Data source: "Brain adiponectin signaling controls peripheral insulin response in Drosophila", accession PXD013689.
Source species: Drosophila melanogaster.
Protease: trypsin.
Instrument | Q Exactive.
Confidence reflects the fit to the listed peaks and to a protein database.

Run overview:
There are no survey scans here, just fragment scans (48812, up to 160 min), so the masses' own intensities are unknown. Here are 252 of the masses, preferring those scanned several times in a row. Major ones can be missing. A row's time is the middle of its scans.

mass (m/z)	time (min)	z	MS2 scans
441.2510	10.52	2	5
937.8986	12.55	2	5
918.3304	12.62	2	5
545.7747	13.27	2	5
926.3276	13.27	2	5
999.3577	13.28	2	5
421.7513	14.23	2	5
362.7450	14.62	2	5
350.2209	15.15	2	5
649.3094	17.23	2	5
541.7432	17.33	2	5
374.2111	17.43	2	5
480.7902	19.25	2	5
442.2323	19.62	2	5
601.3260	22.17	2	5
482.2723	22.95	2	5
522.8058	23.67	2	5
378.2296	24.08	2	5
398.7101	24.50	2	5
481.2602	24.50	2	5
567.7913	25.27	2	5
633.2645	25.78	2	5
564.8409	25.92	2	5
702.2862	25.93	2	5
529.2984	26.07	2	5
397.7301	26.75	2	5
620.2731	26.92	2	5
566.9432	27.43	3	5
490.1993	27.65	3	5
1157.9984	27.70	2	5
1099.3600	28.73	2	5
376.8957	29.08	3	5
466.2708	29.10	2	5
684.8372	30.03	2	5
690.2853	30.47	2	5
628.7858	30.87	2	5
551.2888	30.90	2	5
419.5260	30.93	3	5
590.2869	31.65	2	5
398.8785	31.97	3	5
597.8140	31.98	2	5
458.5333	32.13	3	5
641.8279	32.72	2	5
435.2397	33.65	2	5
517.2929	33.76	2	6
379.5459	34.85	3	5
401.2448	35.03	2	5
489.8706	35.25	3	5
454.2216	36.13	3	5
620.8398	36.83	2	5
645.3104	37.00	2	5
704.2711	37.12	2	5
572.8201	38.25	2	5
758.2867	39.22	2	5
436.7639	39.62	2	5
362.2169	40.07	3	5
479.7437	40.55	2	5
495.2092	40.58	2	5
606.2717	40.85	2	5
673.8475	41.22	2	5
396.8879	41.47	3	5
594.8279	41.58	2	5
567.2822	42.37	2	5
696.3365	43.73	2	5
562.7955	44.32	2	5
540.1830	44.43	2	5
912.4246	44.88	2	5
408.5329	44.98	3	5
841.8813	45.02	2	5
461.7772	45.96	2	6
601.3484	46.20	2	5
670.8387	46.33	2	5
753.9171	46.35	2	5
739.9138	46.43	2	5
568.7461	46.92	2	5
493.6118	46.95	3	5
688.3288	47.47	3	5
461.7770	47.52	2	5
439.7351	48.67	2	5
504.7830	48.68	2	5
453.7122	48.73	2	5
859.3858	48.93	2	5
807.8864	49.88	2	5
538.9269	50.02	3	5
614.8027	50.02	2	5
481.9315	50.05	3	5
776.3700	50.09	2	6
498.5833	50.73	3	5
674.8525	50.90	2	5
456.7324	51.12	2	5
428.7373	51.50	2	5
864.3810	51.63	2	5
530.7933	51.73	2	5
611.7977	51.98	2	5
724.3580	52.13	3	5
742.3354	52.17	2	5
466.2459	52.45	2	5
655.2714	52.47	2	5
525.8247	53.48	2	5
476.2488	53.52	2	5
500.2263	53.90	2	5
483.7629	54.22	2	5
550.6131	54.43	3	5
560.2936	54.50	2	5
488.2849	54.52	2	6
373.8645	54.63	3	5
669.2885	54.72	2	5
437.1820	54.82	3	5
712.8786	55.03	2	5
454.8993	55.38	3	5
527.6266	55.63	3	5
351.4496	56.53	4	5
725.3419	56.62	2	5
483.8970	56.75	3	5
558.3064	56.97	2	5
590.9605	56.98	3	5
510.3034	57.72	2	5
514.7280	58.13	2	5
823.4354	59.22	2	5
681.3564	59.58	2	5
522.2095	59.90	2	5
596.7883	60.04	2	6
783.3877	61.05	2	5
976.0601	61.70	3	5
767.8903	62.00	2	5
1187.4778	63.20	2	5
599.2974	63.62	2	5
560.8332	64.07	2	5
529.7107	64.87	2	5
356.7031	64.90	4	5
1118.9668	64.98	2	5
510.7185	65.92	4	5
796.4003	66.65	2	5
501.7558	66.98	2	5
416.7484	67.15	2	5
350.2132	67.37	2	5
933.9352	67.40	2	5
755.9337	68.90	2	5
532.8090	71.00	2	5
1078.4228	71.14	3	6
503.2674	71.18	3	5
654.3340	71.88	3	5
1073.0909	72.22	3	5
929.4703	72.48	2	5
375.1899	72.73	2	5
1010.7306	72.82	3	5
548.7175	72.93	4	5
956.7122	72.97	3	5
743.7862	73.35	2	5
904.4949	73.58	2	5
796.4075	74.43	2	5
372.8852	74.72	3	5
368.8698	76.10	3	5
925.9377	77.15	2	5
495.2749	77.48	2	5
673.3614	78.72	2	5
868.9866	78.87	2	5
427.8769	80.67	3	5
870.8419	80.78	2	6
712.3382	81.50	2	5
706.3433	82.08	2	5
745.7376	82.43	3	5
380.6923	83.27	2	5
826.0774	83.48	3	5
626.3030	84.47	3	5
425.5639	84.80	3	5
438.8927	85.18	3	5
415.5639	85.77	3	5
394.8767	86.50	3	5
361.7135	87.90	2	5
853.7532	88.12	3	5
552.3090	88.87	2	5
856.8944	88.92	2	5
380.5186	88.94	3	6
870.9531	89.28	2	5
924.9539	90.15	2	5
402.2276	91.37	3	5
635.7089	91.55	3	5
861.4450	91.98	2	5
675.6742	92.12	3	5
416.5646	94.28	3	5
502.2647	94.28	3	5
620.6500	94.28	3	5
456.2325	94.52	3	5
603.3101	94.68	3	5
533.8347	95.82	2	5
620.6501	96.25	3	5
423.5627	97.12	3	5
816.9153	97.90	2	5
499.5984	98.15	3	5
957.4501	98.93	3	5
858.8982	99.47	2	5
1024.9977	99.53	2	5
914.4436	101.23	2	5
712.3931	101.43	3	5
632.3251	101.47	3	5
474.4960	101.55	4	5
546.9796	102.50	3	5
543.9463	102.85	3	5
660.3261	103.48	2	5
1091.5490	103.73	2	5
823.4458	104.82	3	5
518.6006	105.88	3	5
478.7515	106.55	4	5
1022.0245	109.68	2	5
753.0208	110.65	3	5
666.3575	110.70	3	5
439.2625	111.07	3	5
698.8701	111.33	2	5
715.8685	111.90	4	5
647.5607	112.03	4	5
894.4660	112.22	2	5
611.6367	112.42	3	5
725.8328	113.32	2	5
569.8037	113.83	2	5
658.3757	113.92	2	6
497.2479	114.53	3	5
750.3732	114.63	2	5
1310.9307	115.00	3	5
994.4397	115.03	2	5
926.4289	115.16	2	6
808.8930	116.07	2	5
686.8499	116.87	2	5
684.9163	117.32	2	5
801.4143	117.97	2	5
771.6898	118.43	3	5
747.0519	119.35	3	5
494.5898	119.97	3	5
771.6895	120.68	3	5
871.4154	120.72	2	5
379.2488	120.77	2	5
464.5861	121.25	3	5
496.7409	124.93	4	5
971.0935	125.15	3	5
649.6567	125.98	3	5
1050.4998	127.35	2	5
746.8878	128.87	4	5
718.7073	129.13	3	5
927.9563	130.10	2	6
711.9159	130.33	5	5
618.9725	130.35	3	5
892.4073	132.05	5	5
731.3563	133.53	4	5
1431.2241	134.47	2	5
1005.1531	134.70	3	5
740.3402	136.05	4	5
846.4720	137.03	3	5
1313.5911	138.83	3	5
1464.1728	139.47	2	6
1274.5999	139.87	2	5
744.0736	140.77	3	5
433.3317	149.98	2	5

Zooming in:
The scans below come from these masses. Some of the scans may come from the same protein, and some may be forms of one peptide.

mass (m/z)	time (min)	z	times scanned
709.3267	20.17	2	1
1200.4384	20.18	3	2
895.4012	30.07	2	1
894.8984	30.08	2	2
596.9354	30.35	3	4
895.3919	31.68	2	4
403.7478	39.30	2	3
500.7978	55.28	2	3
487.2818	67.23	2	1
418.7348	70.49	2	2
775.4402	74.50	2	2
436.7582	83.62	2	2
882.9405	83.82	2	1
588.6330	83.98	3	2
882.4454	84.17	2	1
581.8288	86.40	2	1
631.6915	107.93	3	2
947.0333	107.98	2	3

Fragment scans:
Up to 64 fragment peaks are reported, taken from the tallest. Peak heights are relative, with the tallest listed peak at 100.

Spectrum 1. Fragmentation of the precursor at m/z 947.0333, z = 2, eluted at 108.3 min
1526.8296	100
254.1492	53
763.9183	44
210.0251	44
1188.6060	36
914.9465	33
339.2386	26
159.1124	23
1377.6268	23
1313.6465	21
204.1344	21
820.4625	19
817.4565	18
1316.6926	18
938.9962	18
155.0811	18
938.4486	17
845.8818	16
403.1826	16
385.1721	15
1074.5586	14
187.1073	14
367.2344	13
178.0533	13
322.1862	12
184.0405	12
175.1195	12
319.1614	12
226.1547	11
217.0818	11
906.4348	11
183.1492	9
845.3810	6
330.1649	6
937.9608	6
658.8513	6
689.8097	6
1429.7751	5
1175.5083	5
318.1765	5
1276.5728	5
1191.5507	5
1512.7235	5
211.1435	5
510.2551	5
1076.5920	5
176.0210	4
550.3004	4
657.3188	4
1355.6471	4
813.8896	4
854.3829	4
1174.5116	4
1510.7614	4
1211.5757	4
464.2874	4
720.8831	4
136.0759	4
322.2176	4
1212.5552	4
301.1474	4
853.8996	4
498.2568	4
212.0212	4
Best hit: GPVLPIKNEQPAVVEFR
Assignment confidence: 99%
Not ruled out: none in contention
Source protein: Large ribosomal subunit protein eL13 (RpL13, P41126)
Interpreted peaks: 155.0811 is b2+, 175.1195 is y1+, 183.1492 is internal LP-CO, 211.1435 is internal LP, 226.1547 is a3+, 254.1492 is b3+, 322.1862 is y2+, 339.2386 is a4+, 367.2344 is b4+, 464.2874 is b5+, 550.3004 is y4+, 658.8513 is y11++, 763.9183 is y13++, 817.4565 is y7+, 820.4625 is y14++, 1074.5586 is y9+, 1188.6060 is y10+, 1316.6926 is y11+, 1429.7751 is y12+, 1526.8296 is y13+

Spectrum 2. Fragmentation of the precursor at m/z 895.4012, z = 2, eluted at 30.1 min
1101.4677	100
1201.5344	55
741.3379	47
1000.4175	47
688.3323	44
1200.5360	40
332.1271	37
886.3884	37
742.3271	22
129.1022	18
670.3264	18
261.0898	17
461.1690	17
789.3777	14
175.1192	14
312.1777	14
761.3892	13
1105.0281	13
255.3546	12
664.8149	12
Best hit: MEAEKVTGSDGGNSNHR selected as M+1
Assignment confidence: 99%
Not ruled out: none in contention
Source protein: Lipid storage droplets surface-binding protein 1 (Lsd-1, Q9VCI3)
Interpreted peaks: 175.1192 is y1+, 261.0898 is b2+, 312.1777 is y2+, 332.1271 is b3+, 461.1690 is b4+, 664.8149 is y13++, 670.3264 is b6-H2O+, 688.3323 is b6+, 741.3379 is y7+, 761.3892 is a7+, 789.3777 is b7+, 886.3884 is prec-NH3++, 1000.4175 is y10+, 1101.4677 is y11+, 1200.5360 is y12+, 1201.5344 is y12+ isotope

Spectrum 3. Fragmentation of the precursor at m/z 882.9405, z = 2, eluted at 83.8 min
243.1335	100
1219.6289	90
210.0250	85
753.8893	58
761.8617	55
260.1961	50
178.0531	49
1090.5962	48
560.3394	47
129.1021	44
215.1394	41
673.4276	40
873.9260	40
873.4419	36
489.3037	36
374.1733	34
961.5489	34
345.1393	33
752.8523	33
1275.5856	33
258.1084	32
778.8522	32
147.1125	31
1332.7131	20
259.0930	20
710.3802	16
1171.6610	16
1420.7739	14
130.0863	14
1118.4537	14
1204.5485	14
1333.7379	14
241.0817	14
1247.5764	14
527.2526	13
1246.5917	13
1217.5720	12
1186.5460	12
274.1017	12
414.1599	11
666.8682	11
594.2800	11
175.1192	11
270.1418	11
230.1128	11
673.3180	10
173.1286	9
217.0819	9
Best hit: AGESSLEEC(+57.02)KLATQLK selected as M+1
Assignment confidence: 90%
Not ruled out: none in contention
Source protein: Large ribosomal subunit protein eL13 (RpL13, P41126)
Interpreted peaks: 129.1021 is y1-H2O+, 130.0863 is y1-NH3+, 147.1125 is y1+, 215.1394 is internal LE-CO, 217.0819 is internal ES, 230.1128 is a3+, 241.0817 is internal EE-H2O, 243.1335 is internal LE, 258.1084 is b3+, 259.0930 is internal EE, 260.1961 is y2+, 274.1017 is internal GES, 345.1393 is b4+, 414.1599 is b5-H2O+, 489.3037 is y4+, 527.2526 is b6-H2O+, 560.3394 is y5+, 666.8682 is y11++, 673.4276 is y6+, 710.3802 is y12++, 752.8523 is b14++, 753.8893 is y13++, 873.4419 is prec-H2O++, 873.9260 is prec-NH3++, 961.5489 is y8+, 1090.5962 is y9+, 1186.5460 is b11-H2O+, 1204.5485 is b11+, 1219.6289 is y10+, 1275.5856 is b12+, 1332.7131 is y11+

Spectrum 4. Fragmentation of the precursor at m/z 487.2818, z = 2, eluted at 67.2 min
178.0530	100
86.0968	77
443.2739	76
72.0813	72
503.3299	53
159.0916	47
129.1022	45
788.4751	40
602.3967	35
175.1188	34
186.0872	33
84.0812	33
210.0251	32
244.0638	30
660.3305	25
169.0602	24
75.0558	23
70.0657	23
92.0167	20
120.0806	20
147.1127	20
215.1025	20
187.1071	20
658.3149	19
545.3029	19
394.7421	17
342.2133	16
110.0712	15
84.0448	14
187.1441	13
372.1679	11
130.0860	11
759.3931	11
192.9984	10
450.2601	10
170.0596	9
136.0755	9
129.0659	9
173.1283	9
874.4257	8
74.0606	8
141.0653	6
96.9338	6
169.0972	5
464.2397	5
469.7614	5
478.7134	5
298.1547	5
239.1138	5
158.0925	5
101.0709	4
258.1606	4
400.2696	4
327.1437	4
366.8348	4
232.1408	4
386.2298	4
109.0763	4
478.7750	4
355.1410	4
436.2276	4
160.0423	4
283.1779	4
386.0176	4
Best hit: GQWVSLKR
Assignment confidence: 95%
Not ruled out: none in contention
Source protein: Large ribosomal subunit protein eL21 (RpL21, Q9V9M7)
Interpreted peaks: 72.0813 is V immonium, 84.0448 is Q-NH3 immonium, 84.0812 is K-NH3 immonium, 86.0968 is L/I immonium, 101.0709 is Q immonium, 158.0925 is a2+, 159.0916 is W immonium, 169.0602 is b2-NH3+, 175.1188 is y1+, 186.0872 is b2+, 355.1410 is b3-NH3+, 372.1679 is b3+, 386.2298 is y6-NH3++, 394.7421 is y6++, 450.2601 is y7-NH3++, 503.3299 is y4+, 602.3967 is y5+, 788.4751 is y6+

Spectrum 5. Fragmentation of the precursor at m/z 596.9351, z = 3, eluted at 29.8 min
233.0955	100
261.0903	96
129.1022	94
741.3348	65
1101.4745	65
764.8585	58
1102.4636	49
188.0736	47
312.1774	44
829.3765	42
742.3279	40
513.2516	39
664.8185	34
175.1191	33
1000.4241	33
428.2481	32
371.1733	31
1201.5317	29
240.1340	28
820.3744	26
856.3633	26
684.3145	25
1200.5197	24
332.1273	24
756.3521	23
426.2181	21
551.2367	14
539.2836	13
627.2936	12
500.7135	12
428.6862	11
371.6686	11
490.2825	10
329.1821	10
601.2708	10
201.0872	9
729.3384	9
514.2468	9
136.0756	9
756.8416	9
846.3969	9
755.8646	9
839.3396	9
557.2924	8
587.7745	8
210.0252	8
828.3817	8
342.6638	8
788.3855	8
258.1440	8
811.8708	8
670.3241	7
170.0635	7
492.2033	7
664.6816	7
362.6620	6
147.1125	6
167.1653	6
Best hit: MEAEKVTGSDGGNSNHR
Assignment confidence: 99%
Not ruled out: none in contention
Source protein: Lipid storage droplets surface-binding protein 1 (Lsd-1, Q9VCI3)
Interpreted peaks: 175.1191 is y1+, 201.0872 is internal EA, 233.0955 is a2+, 240.1340 is internal EK-H2O, 258.1440 is internal EK, 261.0903 is b2+, 312.1774 is y2+, 329.1821 is internal AEK, 332.1273 is b3+, 342.6638 is y6++, 362.6620 is y7-NH3++, 371.1733 is y7++, 426.2181 is y3+, 428.2481 is internal AEKV, 428.6862 is y8++, 492.2033 is y10-NH3++, 500.7135 is y10++, 513.2516 is y4+, 551.2367 is y11++, 627.2936 is y5+, 664.8185 is y13++, 670.3241 is b6-H2O+, 684.3145 is y6+, 729.3384 is y14++, 741.3348 is y7+, 756.3521 is y15-NH3++, 764.8585 is y15++, 820.3744 is y16-H2O++, 828.3817 is b8-H2O+, 829.3765 is y16++, 839.3396 is y8-NH3+, 846.3969 is b8+, 856.3633 is y8+, 1000.4241 is y10+, 1101.4745 is y11+

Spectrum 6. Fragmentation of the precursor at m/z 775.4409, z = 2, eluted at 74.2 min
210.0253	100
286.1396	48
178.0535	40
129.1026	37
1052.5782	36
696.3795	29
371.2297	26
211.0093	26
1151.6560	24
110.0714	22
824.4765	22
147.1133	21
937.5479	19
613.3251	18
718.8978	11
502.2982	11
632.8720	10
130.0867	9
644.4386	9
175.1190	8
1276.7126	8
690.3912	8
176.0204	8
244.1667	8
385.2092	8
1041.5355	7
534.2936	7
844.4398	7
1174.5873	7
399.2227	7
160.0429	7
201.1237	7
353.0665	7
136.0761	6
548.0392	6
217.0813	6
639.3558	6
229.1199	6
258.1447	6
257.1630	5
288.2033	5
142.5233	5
Best hit: IGDIVDIKGHGAVQK
Assignment confidence: 99%
Not ruled out: none in contention
Source protein: Large ribosomal subunit protein eL21 (RpL21, Q9V9M7)
Interpreted peaks: 110.0714 is H immonium, 129.1026 is y1-H2O+, 130.0867 is y1-NH3+, 147.1133 is y1+, 201.1237 is internal DI-CO, 229.1199 is internal DI, 257.1630 is y2-H2O+, 258.1447 is a3+, 286.1396 is b3+, 371.2297 is a4+, 385.2092 is internal GDIV, 399.2227 is b4+, 502.2982 is y5+, 613.3251 is b6+, 632.8720 is y12++, 639.3558 is y6+, 690.3912 is y13++, 696.3795 is y7+, 718.8978 is y14++, 824.4765 is y8+, 937.5479 is y9+, 1052.5782 is y10+, 1151.6560 is y11+

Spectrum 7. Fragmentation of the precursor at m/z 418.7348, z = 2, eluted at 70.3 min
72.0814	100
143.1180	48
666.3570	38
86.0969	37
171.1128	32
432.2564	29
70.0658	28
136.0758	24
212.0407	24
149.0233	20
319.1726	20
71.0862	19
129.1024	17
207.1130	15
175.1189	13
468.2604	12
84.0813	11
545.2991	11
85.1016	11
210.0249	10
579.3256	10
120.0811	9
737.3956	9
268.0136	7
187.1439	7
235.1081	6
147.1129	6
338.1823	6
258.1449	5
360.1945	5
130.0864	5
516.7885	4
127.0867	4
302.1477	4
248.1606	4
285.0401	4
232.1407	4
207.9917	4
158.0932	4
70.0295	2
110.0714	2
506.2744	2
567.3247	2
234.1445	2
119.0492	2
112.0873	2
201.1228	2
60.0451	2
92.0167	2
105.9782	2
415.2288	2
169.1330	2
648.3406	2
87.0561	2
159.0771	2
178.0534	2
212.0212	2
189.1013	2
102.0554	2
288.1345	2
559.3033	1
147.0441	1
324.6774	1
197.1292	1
Best hit: VASFLSGR
Assignment confidence: 99%
Not ruled out: none in contention
Source protein: Lipid storage droplets surface-binding protein 1 (Lsd-1, Q9VCI3)
Interpreted peaks: 60.0451 is S immonium, 72.0814 is V immonium, 86.0969 is L/I immonium, 112.0873 is R-NH3 immonium, 120.0811 is F immonium, 143.1180 is a2+, 158.0932 is y1-NH3+, 159.0771 is internal AS, 171.1128 is b2+, 175.1189 is y1+, 201.1228 is internal LS, 207.1130 is internal SF-CO, 232.1407 is y2+, 235.1081 is internal SF, 258.1449 is b3+, 302.1477 is y3-NH3+, 319.1726 is y3+, 324.6774 is y6-H2O++, 360.1945 is y7-H2O++, 415.2288 is y4-NH3+, 432.2564 is y4+, 579.3256 is y5+, 648.3406 is y6-H2O+, 666.3570 is y6+, 737.3956 is y7+

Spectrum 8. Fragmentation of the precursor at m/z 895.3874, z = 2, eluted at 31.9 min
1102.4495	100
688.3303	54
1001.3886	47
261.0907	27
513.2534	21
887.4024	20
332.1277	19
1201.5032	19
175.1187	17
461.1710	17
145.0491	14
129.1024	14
Against scan 5, the neutral mass is about 0.98 Da heavier. The peaks in common include scan 5's b2+, b3+, y1+ and y4+. Moved by the same mass: that scan's y10+ to 1001.3886, y11+ to 1102.4495.
Best hit: MEAEKVTGSDGGN(+0.98)SNHR
Assignment confidence: 95%
Not ruled out: none in contention
Source protein: Lipid storage droplets surface-binding protein 1 (Lsd-1, Q9VCI3)
Interpreted peaks: 175.1187 is y1+, 261.0907 is b2+, 332.1277 is b3+, 461.1710 is b4+, 513.2534 is y4+, 688.3303 is b6+, 1001.3886 is y10+, 1102.4495 is y11+, 1201.5032 is y12+

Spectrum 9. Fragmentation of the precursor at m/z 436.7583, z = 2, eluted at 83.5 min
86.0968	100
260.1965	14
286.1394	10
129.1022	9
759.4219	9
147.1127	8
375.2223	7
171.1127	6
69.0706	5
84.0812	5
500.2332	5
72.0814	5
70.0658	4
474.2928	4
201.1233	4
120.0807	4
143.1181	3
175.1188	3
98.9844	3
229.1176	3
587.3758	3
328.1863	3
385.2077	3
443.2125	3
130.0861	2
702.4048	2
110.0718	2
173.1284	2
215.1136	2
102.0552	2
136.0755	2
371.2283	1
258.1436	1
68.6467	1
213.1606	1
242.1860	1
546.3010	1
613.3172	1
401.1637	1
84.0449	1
Against scan 6, this peptide measures about 677.37 Da lighter. Shared peaks include that scan's b3+, b6+ and y1+. Shifted by that mass: scan 6's y10+ to 375.2223 (y3+ here), y11+ to 474.2928 (y4+ here).
Best hit: IGDIVDIK
Assignment confidence: 98%
Not ruled out: none in contention
Source protein: Large ribosomal subunit protein eL21 (RpL21, Q9V9M7)
Interpreted peaks: 72.0814 is V immonium, 84.0812 is K-NH3 immonium, 86.0968 is L/I immonium, 129.1022 is y1-H2O+, 130.0861 is y1-NH3+, 143.1181 is a2+, 147.1127 is y1+, 171.1127 is b2+, 201.1233 is internal DI-CO, 213.1606 is internal IV, 229.1176 is internal DI, 242.1860 is y2-H2O+, 258.1436 is a3+, 260.1965 is y2+, 286.1394 is b3+, 328.1863 is internal DIV, 375.2223 is y3+, 385.2077 is internal GDIV, 443.2125 is internal DIVD, 474.2928 is y4+, 587.3758 is y5+, 613.3172 is b6+, 702.4048 is y6+, 759.4219 is y7+

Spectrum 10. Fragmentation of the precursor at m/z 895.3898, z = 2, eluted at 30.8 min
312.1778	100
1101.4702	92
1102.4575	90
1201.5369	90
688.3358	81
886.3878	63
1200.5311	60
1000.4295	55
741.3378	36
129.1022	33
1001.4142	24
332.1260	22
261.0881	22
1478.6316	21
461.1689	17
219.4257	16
Best hit: MEAEKVTGSDGGNSN(+0.98)HR
Assignment confidence: 40%
Not ruled out: MEAEKVTGSDGGNSNHR selected as M+1, 20%
Source protein: Lipid storage droplets surface-binding protein 1 (Lsd-1, Q9VCI3), if the peptide is right
Interpreted peaks, assuming the first: 261.0881 is b2+, 312.1778 is y2+, 332.1260 is b3+, 461.1689 is b4+, 688.3358 is b6+, 886.3878 is prec-H2O++, 1001.4142 is y10+, 1102.4575 is y11+, 1201.5369 is y12+, 1478.6316 is b15+

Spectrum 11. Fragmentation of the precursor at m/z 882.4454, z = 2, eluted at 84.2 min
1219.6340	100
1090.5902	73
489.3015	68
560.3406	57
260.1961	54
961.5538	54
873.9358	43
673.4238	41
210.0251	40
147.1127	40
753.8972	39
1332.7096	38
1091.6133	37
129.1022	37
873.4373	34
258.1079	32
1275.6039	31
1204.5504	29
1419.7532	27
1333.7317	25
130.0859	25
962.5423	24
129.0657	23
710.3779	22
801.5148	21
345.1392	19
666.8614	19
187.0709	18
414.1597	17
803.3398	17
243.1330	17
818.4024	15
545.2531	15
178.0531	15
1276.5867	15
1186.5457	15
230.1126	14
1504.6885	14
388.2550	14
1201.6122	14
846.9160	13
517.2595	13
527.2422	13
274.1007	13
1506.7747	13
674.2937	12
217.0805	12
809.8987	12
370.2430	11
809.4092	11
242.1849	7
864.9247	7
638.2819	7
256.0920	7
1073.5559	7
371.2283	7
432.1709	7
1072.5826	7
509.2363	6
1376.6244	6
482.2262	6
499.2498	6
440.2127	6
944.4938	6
Best hit: AGESSLEEC(+57.02)KLATQLK
Assignment confidence: 99%
Not ruled out: none in contention
Source protein: Large ribosomal subunit protein eL13 (RpL13, P41126)
Interpreted peaks: 129.0657 is b2+, 129.1022 is y1-H2O+, 130.0859 is y1-NH3+, 147.1127 is y1+, 187.0709 is internal GE, 217.0805 is internal ES, 230.1126 is a3+, 242.1849 is y2-H2O+, 243.1330 is internal LE, 256.0920 is internal GES-H2O, 258.1079 is b3+, 260.1961 is y2+, 274.1007 is internal GES, 345.1392 is b4+, 370.2430 is y3-H2O+, 371.2283 is y3-NH3+, 388.2550 is y3+, 414.1597 is b5-H2O+, 432.1709 is b5+, 489.3015 is y4+, 517.2595 is a6+, 527.2422 is b6-H2O+, 545.2531 is b6+, 560.3406 is y5+, 666.8614 is y11++, 673.4238 is y6+, 674.2937 is b7+, 710.3779 is y12++, 753.8972 is y13++, 801.5148 is y7+, 803.3398 is b8+, 809.8987 is y14-NH3++, 846.9160 is y15++, 873.4373 is prec-H2O++, 873.9358 is prec-NH3++, 961.5538 is y8+, 1072.5826 is y9-H2O+, 1073.5559 is y9-NH3+, 1090.5902 is y9+, 1186.5457 is b11-H2O+, 1201.6122 is y10-H2O+, 1204.5504 is b11+, 1219.6340 is y10+, 1332.7096 is y11+, 1376.6244 is b13+, 1419.7532 is y12+, 1504.6885 is b14+, 1506.7747 is y13+

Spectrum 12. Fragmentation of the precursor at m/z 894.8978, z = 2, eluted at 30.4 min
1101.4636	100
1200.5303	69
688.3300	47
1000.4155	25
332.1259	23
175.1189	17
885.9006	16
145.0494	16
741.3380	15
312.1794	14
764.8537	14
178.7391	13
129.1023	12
The same neutral mass as scan 5, in a different charge state. Shared peaks include scan 5's b3+, y1+, y2+, y7+, y10+, y11+ and y15++.
Best hit: MEAEKVTGSDGGNSNHR
Assignment confidence: 99%
Not ruled out: none in contention
Source protein: Lipid storage droplets surface-binding protein 1 (Lsd-1, Q9VCI3)
Interpreted peaks: 175.1189 is y1+, 312.1794 is y2+, 332.1259 is b3+, 688.3300 is b6+, 741.3380 is y7+, 764.8537 is y15++, 1000.4155 is y10+, 1101.4636 is y11+, 1200.5303 is y12+

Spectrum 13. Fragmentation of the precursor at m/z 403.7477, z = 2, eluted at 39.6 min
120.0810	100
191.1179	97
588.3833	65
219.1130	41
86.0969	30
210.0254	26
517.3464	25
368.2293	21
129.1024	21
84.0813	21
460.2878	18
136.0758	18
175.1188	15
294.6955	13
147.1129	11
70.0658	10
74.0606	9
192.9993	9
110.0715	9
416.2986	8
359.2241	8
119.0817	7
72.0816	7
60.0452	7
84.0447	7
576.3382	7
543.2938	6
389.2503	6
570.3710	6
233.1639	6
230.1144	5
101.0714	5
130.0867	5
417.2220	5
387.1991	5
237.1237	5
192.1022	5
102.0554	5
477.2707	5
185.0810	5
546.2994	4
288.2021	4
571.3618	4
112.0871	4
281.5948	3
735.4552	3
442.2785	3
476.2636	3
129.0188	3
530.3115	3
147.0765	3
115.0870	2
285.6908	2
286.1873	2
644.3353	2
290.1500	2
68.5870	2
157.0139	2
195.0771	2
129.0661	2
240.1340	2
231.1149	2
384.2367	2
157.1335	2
Best hit: AFATLRK
Assignment confidence: 99%
Not ruled out: none in contention
Source protein: Large ribosomal subunit protein eL13 (RpL13, P41126)
Interpreted peaks: 74.0606 is T immonium, 84.0813 is K-NH3 immonium, 86.0969 is L/I immonium, 112.0871 is R-NH3 immonium, 120.0810 is F immonium, 129.1024 is y1-H2O+, 130.0867 is y1-NH3+, 147.1129 is y1+, 191.1179 is a2+, 219.1130 is b2+, 285.6908 is y5-H2O++, 286.1873 is y2-NH3+, 290.1500 is b3+, 294.6955 is y5++, 359.2241 is y6-H2O++, 368.2293 is y6++, 416.2986 is y3+, 442.2785 is internal ATLR, 517.3464 is y4+, 570.3710 is y5-H2O+, 571.3618 is y5-NH3+, 588.3833 is y5+, 735.4552 is y6+

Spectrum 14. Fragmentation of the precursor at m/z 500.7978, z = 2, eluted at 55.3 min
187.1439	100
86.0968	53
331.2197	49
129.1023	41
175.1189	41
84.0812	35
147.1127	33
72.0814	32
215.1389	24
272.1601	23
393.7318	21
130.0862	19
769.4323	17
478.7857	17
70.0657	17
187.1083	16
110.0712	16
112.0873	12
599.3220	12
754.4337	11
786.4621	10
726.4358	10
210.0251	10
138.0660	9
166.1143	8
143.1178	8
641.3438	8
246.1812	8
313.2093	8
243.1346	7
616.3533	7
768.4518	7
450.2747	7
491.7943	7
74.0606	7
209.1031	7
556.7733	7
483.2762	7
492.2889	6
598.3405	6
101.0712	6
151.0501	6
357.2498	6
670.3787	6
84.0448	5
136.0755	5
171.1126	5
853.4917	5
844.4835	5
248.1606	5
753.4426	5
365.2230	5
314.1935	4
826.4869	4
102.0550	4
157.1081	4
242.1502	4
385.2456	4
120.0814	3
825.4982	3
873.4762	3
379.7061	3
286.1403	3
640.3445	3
Best hit: TIGIAVDRR
Assignment confidence: 99%
Not ruled out: none in contention
Source protein: Large ribosomal subunit protein eL13 (RpL13, P41126)
Interpreted peaks: 72.0814 is V immonium, 74.0606 is a1+, 86.0968 is L/I immonium, 112.0873 is R-NH3 immonium, 143.1178 is internal IG-CO, 157.1081 is y1-H2O+, 171.1126 is internal IG, 175.1189 is y1+, 187.1439 is a2+, 215.1389 is b2+, 242.1502 is internal GIA, 272.1601 is b3+, 286.1403 is internal AVD, 313.2093 is y2-H2O+, 314.1935 is y2-NH3+, 331.2197 is y2+, 357.2498 is a4+, 365.2230 is y6++, 385.2456 is b4+, 393.7318 is y7++, 450.2747 is y8++, 491.7943 is prec-H2O++, 492.2889 is prec-NH3++, 598.3405 is y5-H2O+, 599.3220 is y5-NH3+, 616.3533 is y5+, 670.3787 is b7+, 768.4518 is y7-H2O+, 769.4323 is y7-NH3+, 786.4621 is y7+, 826.4869 is b8+

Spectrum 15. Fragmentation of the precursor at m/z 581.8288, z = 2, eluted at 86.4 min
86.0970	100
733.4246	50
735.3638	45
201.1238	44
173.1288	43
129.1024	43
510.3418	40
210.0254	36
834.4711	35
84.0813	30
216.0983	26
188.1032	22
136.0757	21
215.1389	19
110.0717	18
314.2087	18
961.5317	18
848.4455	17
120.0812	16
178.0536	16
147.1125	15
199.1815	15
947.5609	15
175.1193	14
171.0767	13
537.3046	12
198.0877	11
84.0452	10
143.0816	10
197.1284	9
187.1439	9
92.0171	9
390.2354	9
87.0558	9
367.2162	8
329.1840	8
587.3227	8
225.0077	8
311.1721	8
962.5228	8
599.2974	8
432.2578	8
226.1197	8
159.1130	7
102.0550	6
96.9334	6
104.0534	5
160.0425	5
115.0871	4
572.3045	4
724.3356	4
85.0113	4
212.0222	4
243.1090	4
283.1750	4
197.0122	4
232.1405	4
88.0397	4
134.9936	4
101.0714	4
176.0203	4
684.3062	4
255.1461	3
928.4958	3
Best hit: NTLTPVFTAAK
Assignment confidence: 99%
Not ruled out: none in contention
Source protein: Cytochrome P450 9b2 (Cyp9b2, Q9V4I1)
Interpreted peaks: 84.0813 is K-NH3 immonium, 86.0970 is L/I immonium, 87.0558 is a1+, 120.0812 is F immonium, 129.1024 is y1-H2O+, 147.1125 is y1+, 188.1032 is a2+, 198.0877 is b2-H2O+, 201.1238 is y2-NH3+, 216.0983 is b2+, 311.1721 is b3-H2O+, 329.1840 is b3+, 367.2162 is y7++, 390.2354 is y4+, 537.3046 is y5+, 587.3227 is internal PVFTAA, 733.4246 is y7+, 834.4711 is y8+, 947.5609 is y9+

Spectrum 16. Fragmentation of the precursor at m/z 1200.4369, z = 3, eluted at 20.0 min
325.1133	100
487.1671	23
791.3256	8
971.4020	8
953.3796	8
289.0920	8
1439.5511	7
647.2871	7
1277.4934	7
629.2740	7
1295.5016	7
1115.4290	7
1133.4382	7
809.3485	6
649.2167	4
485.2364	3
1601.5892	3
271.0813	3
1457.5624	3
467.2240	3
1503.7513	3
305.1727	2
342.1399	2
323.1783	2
Best hit: no reliable match

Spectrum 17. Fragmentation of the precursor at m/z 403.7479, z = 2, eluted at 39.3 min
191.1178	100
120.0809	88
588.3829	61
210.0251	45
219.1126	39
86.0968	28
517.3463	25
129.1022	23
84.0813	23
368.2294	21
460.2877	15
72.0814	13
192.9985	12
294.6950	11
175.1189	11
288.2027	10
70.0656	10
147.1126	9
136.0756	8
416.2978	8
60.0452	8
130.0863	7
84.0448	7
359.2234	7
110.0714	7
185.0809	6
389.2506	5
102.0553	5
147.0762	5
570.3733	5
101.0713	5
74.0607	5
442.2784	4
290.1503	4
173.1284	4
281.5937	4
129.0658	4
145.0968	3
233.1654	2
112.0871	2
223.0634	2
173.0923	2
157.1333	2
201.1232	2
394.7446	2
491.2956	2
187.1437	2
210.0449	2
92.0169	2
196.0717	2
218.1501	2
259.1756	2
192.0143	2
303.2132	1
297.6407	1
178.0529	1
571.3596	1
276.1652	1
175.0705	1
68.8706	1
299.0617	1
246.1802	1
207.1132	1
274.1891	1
Same precursor as scan 13 and at about the same time. Shared peaks include scan 13's b2+, b3+, y1+, y3+, y4+, y5+, y5++ and y6++.
Best hit: AFATLRK
Assignment confidence: 99%
Not ruled out: none in contention
Source protein: Large ribosomal subunit protein eL13 (RpL13, P41126)
Interpreted peaks: 74.0607 is T immonium, 84.0813 is K-NH3 immonium, 86.0968 is L/I immonium, 112.0871 is R-NH3 immonium, 120.0809 is F immonium, 129.1022 is y1-H2O+, 130.0863 is y1-NH3+, 145.0968 is internal AT-CO, 147.1126 is y1+, 173.0923 is internal AT, 191.1178 is a2+, 219.1126 is b2+, 259.1756 is y4++, 290.1503 is b3+, 294.6950 is y5++, 303.2132 is y2+, 359.2234 is y6-H2O++, 368.2294 is y6++, 394.7446 is prec-H2O++, 416.2978 is y3+, 442.2784 is internal ATLR, 517.3463 is y4+, 570.3733 is y5-H2O+, 571.3596 is y5-NH3+, 588.3829 is y5+

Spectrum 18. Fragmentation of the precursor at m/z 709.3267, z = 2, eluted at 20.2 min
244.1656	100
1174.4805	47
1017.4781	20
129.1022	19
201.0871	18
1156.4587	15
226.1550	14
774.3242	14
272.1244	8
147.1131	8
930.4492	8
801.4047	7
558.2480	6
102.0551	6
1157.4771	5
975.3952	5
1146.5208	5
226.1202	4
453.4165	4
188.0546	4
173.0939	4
Best hit: EAAESEDAAKGDPK
Assignment confidence: 99%
Not ruled out: none in contention
Source protein: Large ribosomal subunit protein eL13 (RpL13, P41126)
Interpreted peaks: 102.0551 is a1+, 129.1022 is y1-H2O+, 147.1131 is y1+, 173.0939 is a2+, 201.0871 is b2+, 226.1550 is y2-H2O+, 244.1656 is y2+, 272.1244 is b3+, 801.4047 is y8+, 930.4492 is y9+, 1017.4781 is y10+, 1146.5208 is y11+, 1156.4587 is b12-H2O+, 1157.4771 is b12-NH3+, 1174.4805 is b12+

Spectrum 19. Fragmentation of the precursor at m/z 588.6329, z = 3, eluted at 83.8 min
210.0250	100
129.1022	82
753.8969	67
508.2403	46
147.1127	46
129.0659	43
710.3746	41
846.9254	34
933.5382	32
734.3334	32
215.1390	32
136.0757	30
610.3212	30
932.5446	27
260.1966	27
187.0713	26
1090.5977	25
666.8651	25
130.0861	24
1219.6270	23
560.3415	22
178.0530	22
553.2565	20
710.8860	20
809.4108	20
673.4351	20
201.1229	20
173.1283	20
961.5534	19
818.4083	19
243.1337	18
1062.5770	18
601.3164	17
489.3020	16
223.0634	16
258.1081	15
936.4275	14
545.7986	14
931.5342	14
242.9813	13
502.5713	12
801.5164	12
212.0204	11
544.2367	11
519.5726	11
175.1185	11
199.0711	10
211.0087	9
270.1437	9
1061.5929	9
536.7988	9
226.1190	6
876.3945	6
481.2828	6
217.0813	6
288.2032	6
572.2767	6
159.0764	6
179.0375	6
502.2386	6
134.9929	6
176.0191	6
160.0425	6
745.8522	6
Same neutral mass as scan 11, at another charge and at about the same time. The peaks in common include scan 11's y7+, y8+, y9+, y10+, y11++, y12++, y13++ and y15++.
Best hit: AGESSLEEC(+57.02)KLATQLK
Assignment confidence: 99%
Not ruled out: none in contention
Source protein: Large ribosomal subunit protein eL13 (RpL13, P41126)
Interpreted peaks: 129.0659 is b2+, 129.1022 is y1-H2O+, 130.0861 is y1-NH3+, 147.1127 is y1+, 159.0764 is internal GE-CO, 173.1283 is internal SL-CO, 187.0713 is internal GE, 199.0711 is internal ES-H2O, 201.1229 is internal SL, 215.1390 is internal LE-CO, 217.0813 is internal ES, 243.1337 is internal LE, 258.1081 is b3+, 260.1966 is y2+, 481.2828 is y8++, 489.3020 is y4+, 536.7988 is y9-H2O++, 545.7986 is y9++, 560.3415 is y5+, 601.3164 is y10-H2O++, 610.3212 is y10++, 666.8651 is y11++, 673.4351 is y6+, 710.3746 is y12++, 753.8969 is y13++, 801.5164 is y7+, 809.4108 is y14-H2O++, 818.4083 is y14++, 846.9254 is y15++, 961.5534 is y8+, 1090.5977 is y9+, 1219.6270 is y10+

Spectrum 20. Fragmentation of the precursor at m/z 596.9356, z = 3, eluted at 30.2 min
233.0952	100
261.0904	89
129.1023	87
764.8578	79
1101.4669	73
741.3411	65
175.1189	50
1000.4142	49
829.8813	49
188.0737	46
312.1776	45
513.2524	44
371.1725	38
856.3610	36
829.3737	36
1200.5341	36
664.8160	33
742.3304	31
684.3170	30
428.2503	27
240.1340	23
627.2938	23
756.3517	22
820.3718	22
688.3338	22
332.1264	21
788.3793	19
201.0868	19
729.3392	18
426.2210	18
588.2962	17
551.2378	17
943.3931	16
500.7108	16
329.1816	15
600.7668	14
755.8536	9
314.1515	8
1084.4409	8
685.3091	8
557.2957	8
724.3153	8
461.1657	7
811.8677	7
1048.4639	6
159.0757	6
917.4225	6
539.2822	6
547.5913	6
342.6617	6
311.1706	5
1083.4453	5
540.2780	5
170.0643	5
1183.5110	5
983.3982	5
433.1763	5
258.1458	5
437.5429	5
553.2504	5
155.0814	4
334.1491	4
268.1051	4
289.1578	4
Same precursor as scan 5 and at about the same time. The peaks in common include scan 5's y10+, y10++, y11+, y11++, y13++, y14++, y15++ and y16++.
Best hit: MEAEKVTGSDGGNSNHR
Assignment confidence: 99%
Not ruled out: none in contention
Source protein: Lipid storage droplets surface-binding protein 1 (Lsd-1, Q9VCI3)
Interpreted peaks: 159.0757 is internal TG, 175.1189 is y1+, 201.0868 is internal EA, 233.0952 is a2+, 240.1340 is internal EK-H2O, 258.1458 is internal EK, 261.0904 is b2+, 311.1706 is internal AEK-H2O, 312.1776 is y2+, 314.1515 is y5++, 329.1816 is internal AEK, 332.1264 is b3+, 334.1491 is y6-NH3++, 342.6617 is y6++, 371.1725 is y7++, 426.2210 is y3+, 428.2503 is internal AEKV, 433.1763 is a4+, 461.1657 is b4+, 500.7108 is y10++, 513.2524 is y4+, 551.2378 is y11++, 553.2504 is b11++, 600.7668 is y12++, 627.2938 is y5+, 664.8160 is y13++, 684.3170 is y6+, 688.3338 is b6+, 724.3153 is y7-NH3+, 729.3392 is y14++, 741.3411 is y7+, 755.8536 is y15-H2O++, 756.3517 is y15-NH3++, 764.8578 is y15++, 820.3718 is y16-H2O++, 829.3737 is y16++, 829.8813 is y16++ isotope, 856.3610 is y8+, 943.3931 is y9+, 983.3982 is y10-NH3+, 1000.4142 is y10+, 1048.4639 is b10+, 1083.4453 is y11-H2O+, 1084.4409 is y11-NH3+, 1101.4669 is y11+, 1183.5110 is y12-NH3+, 1200.5341 is y12+

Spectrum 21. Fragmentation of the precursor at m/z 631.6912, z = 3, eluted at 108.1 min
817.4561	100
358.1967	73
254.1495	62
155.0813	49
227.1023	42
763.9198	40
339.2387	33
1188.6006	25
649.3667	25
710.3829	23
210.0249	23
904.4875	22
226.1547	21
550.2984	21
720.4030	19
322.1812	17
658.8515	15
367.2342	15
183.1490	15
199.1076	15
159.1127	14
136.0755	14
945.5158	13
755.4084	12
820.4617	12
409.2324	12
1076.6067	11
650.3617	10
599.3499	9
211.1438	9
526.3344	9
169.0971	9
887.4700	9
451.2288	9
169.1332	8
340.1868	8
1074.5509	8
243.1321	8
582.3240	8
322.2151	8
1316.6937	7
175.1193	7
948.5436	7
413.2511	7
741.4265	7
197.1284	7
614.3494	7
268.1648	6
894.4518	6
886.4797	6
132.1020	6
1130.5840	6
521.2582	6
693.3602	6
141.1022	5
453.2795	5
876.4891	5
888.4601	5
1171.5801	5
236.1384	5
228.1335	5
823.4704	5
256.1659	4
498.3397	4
The same neutral mass as scan 1, at another charge and at about the same time. The peaks in common include scan 1's y4+, y7+, y9+, y10+, y11+, y11++, y13++ and y14++.
Best hit: GPVLPIKNEQPAVVEFR
Assignment confidence: 99%
Not ruled out: none in contention
Source protein: Large ribosomal subunit protein eL13 (RpL13, P41126)
Interpreted peaks: 141.1022 is internal PA-CO, 155.0813 is b2+, 169.0971 is internal PA, 169.1332 is internal PV-CO, 175.1193 is y1+, 183.1490 is internal LP-CO, 197.1284 is internal PV, 211.1438 is internal LP, 226.1547 is a3+, 236.1384 is b3-H2O+, 254.1495 is b3+, 268.1648 is internal PAV, 339.2387 is a4+, 367.2342 is b4+, 409.2324 is y7++, 451.2288 is y3+, 453.2795 is internal PIKN, 550.2984 is y4+, 582.3240 is internal PIKNE, 649.3667 is y5+, 658.8515 is y11++, 710.3829 is internal PIKNEQ, 720.4030 is y6+, 755.4084 is y13-NH3++, 763.9198 is y13++, 817.4561 is y7+, 820.4617 is y14++, 945.5158 is y8+, 948.5436 is b9+, 1074.5509 is y9+, 1076.6067 is b10+, 1171.5801 is y10-NH3+, 1188.6006 is y10+, 1316.6937 is y11+
Likely co-fragmented peptide: GKNLIGSAYPEI, charge 2, m/z 631.34; its peaks: 132.1020 is y1+, 358.1967 is y3+, 413.2511 is b4+, 521.2582 is y4+, 526.3344 is b5+, 741.4265 is b8+, 904.4875 is b9+, 1130.5840 is b11+

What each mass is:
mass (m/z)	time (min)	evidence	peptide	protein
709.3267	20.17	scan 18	EAAESEDAAKGDPK	RpL13
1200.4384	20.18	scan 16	no label	-
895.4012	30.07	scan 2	MEAEKVTGSDGGNSNHR selected as M+1	Lsd-1
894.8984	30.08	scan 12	MEAEKVTGSDGGNSNHR	Lsd-1
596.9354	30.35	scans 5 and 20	MEAEKVTGSDGGNSNHR	Lsd-1
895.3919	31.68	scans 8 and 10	MEAEKVTGSDGGN(+0.98)SNHR	Lsd-1
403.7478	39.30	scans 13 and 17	AFATLRK	RpL13
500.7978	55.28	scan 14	TIGIAVDRR	RpL13
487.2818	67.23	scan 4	GQWVSLKR	RpL21
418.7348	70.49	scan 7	VASFLSGR	Lsd-1
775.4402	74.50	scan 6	IGDIVDIKGHGAVQK	RpL21
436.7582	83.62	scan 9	IGDIVDIK	RpL21
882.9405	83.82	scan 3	AGESSLEEC(+57.02)KLATQLK selected as M+1	RpL13
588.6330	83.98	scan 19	AGESSLEEC(+57.02)KLATQLK	RpL13
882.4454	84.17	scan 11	AGESSLEEC(+57.02)KLATQLK	RpL13
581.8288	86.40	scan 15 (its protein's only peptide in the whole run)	NTLTPVFTAAK	Cyp9b2 (rests on one peptide)
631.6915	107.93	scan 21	GPVLPIKNEQPAVVEFR	RpL13
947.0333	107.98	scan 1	GPVLPIKNEQPAVVEFR	RpL13

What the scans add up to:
- Scans 1, 3, 11, 13, 14, 17, 18, 19 and 21: 5 peptides of Large ribosomal subunit protein eL13 (RpL13, P41126). These scans cover residues 92-100, 135-167, 178-184 and 201-214 of its 218 residues.
- Scans 2, 5, 7, 8, 12 and 20: 2 peptides of Lipid storage droplets surface-binding protein 1 (Lsd-1, Q9VCI3). These scans cover residues 385-409 of its 431 residues. Scan 10 may belong here too.
- Scans 4, 6 and 9: 3 peptides of Large ribosomal subunit protein eL21 (RpL21, Q9V9M7). These scans cover residues 36-50 and 123-130 of its 159 residues.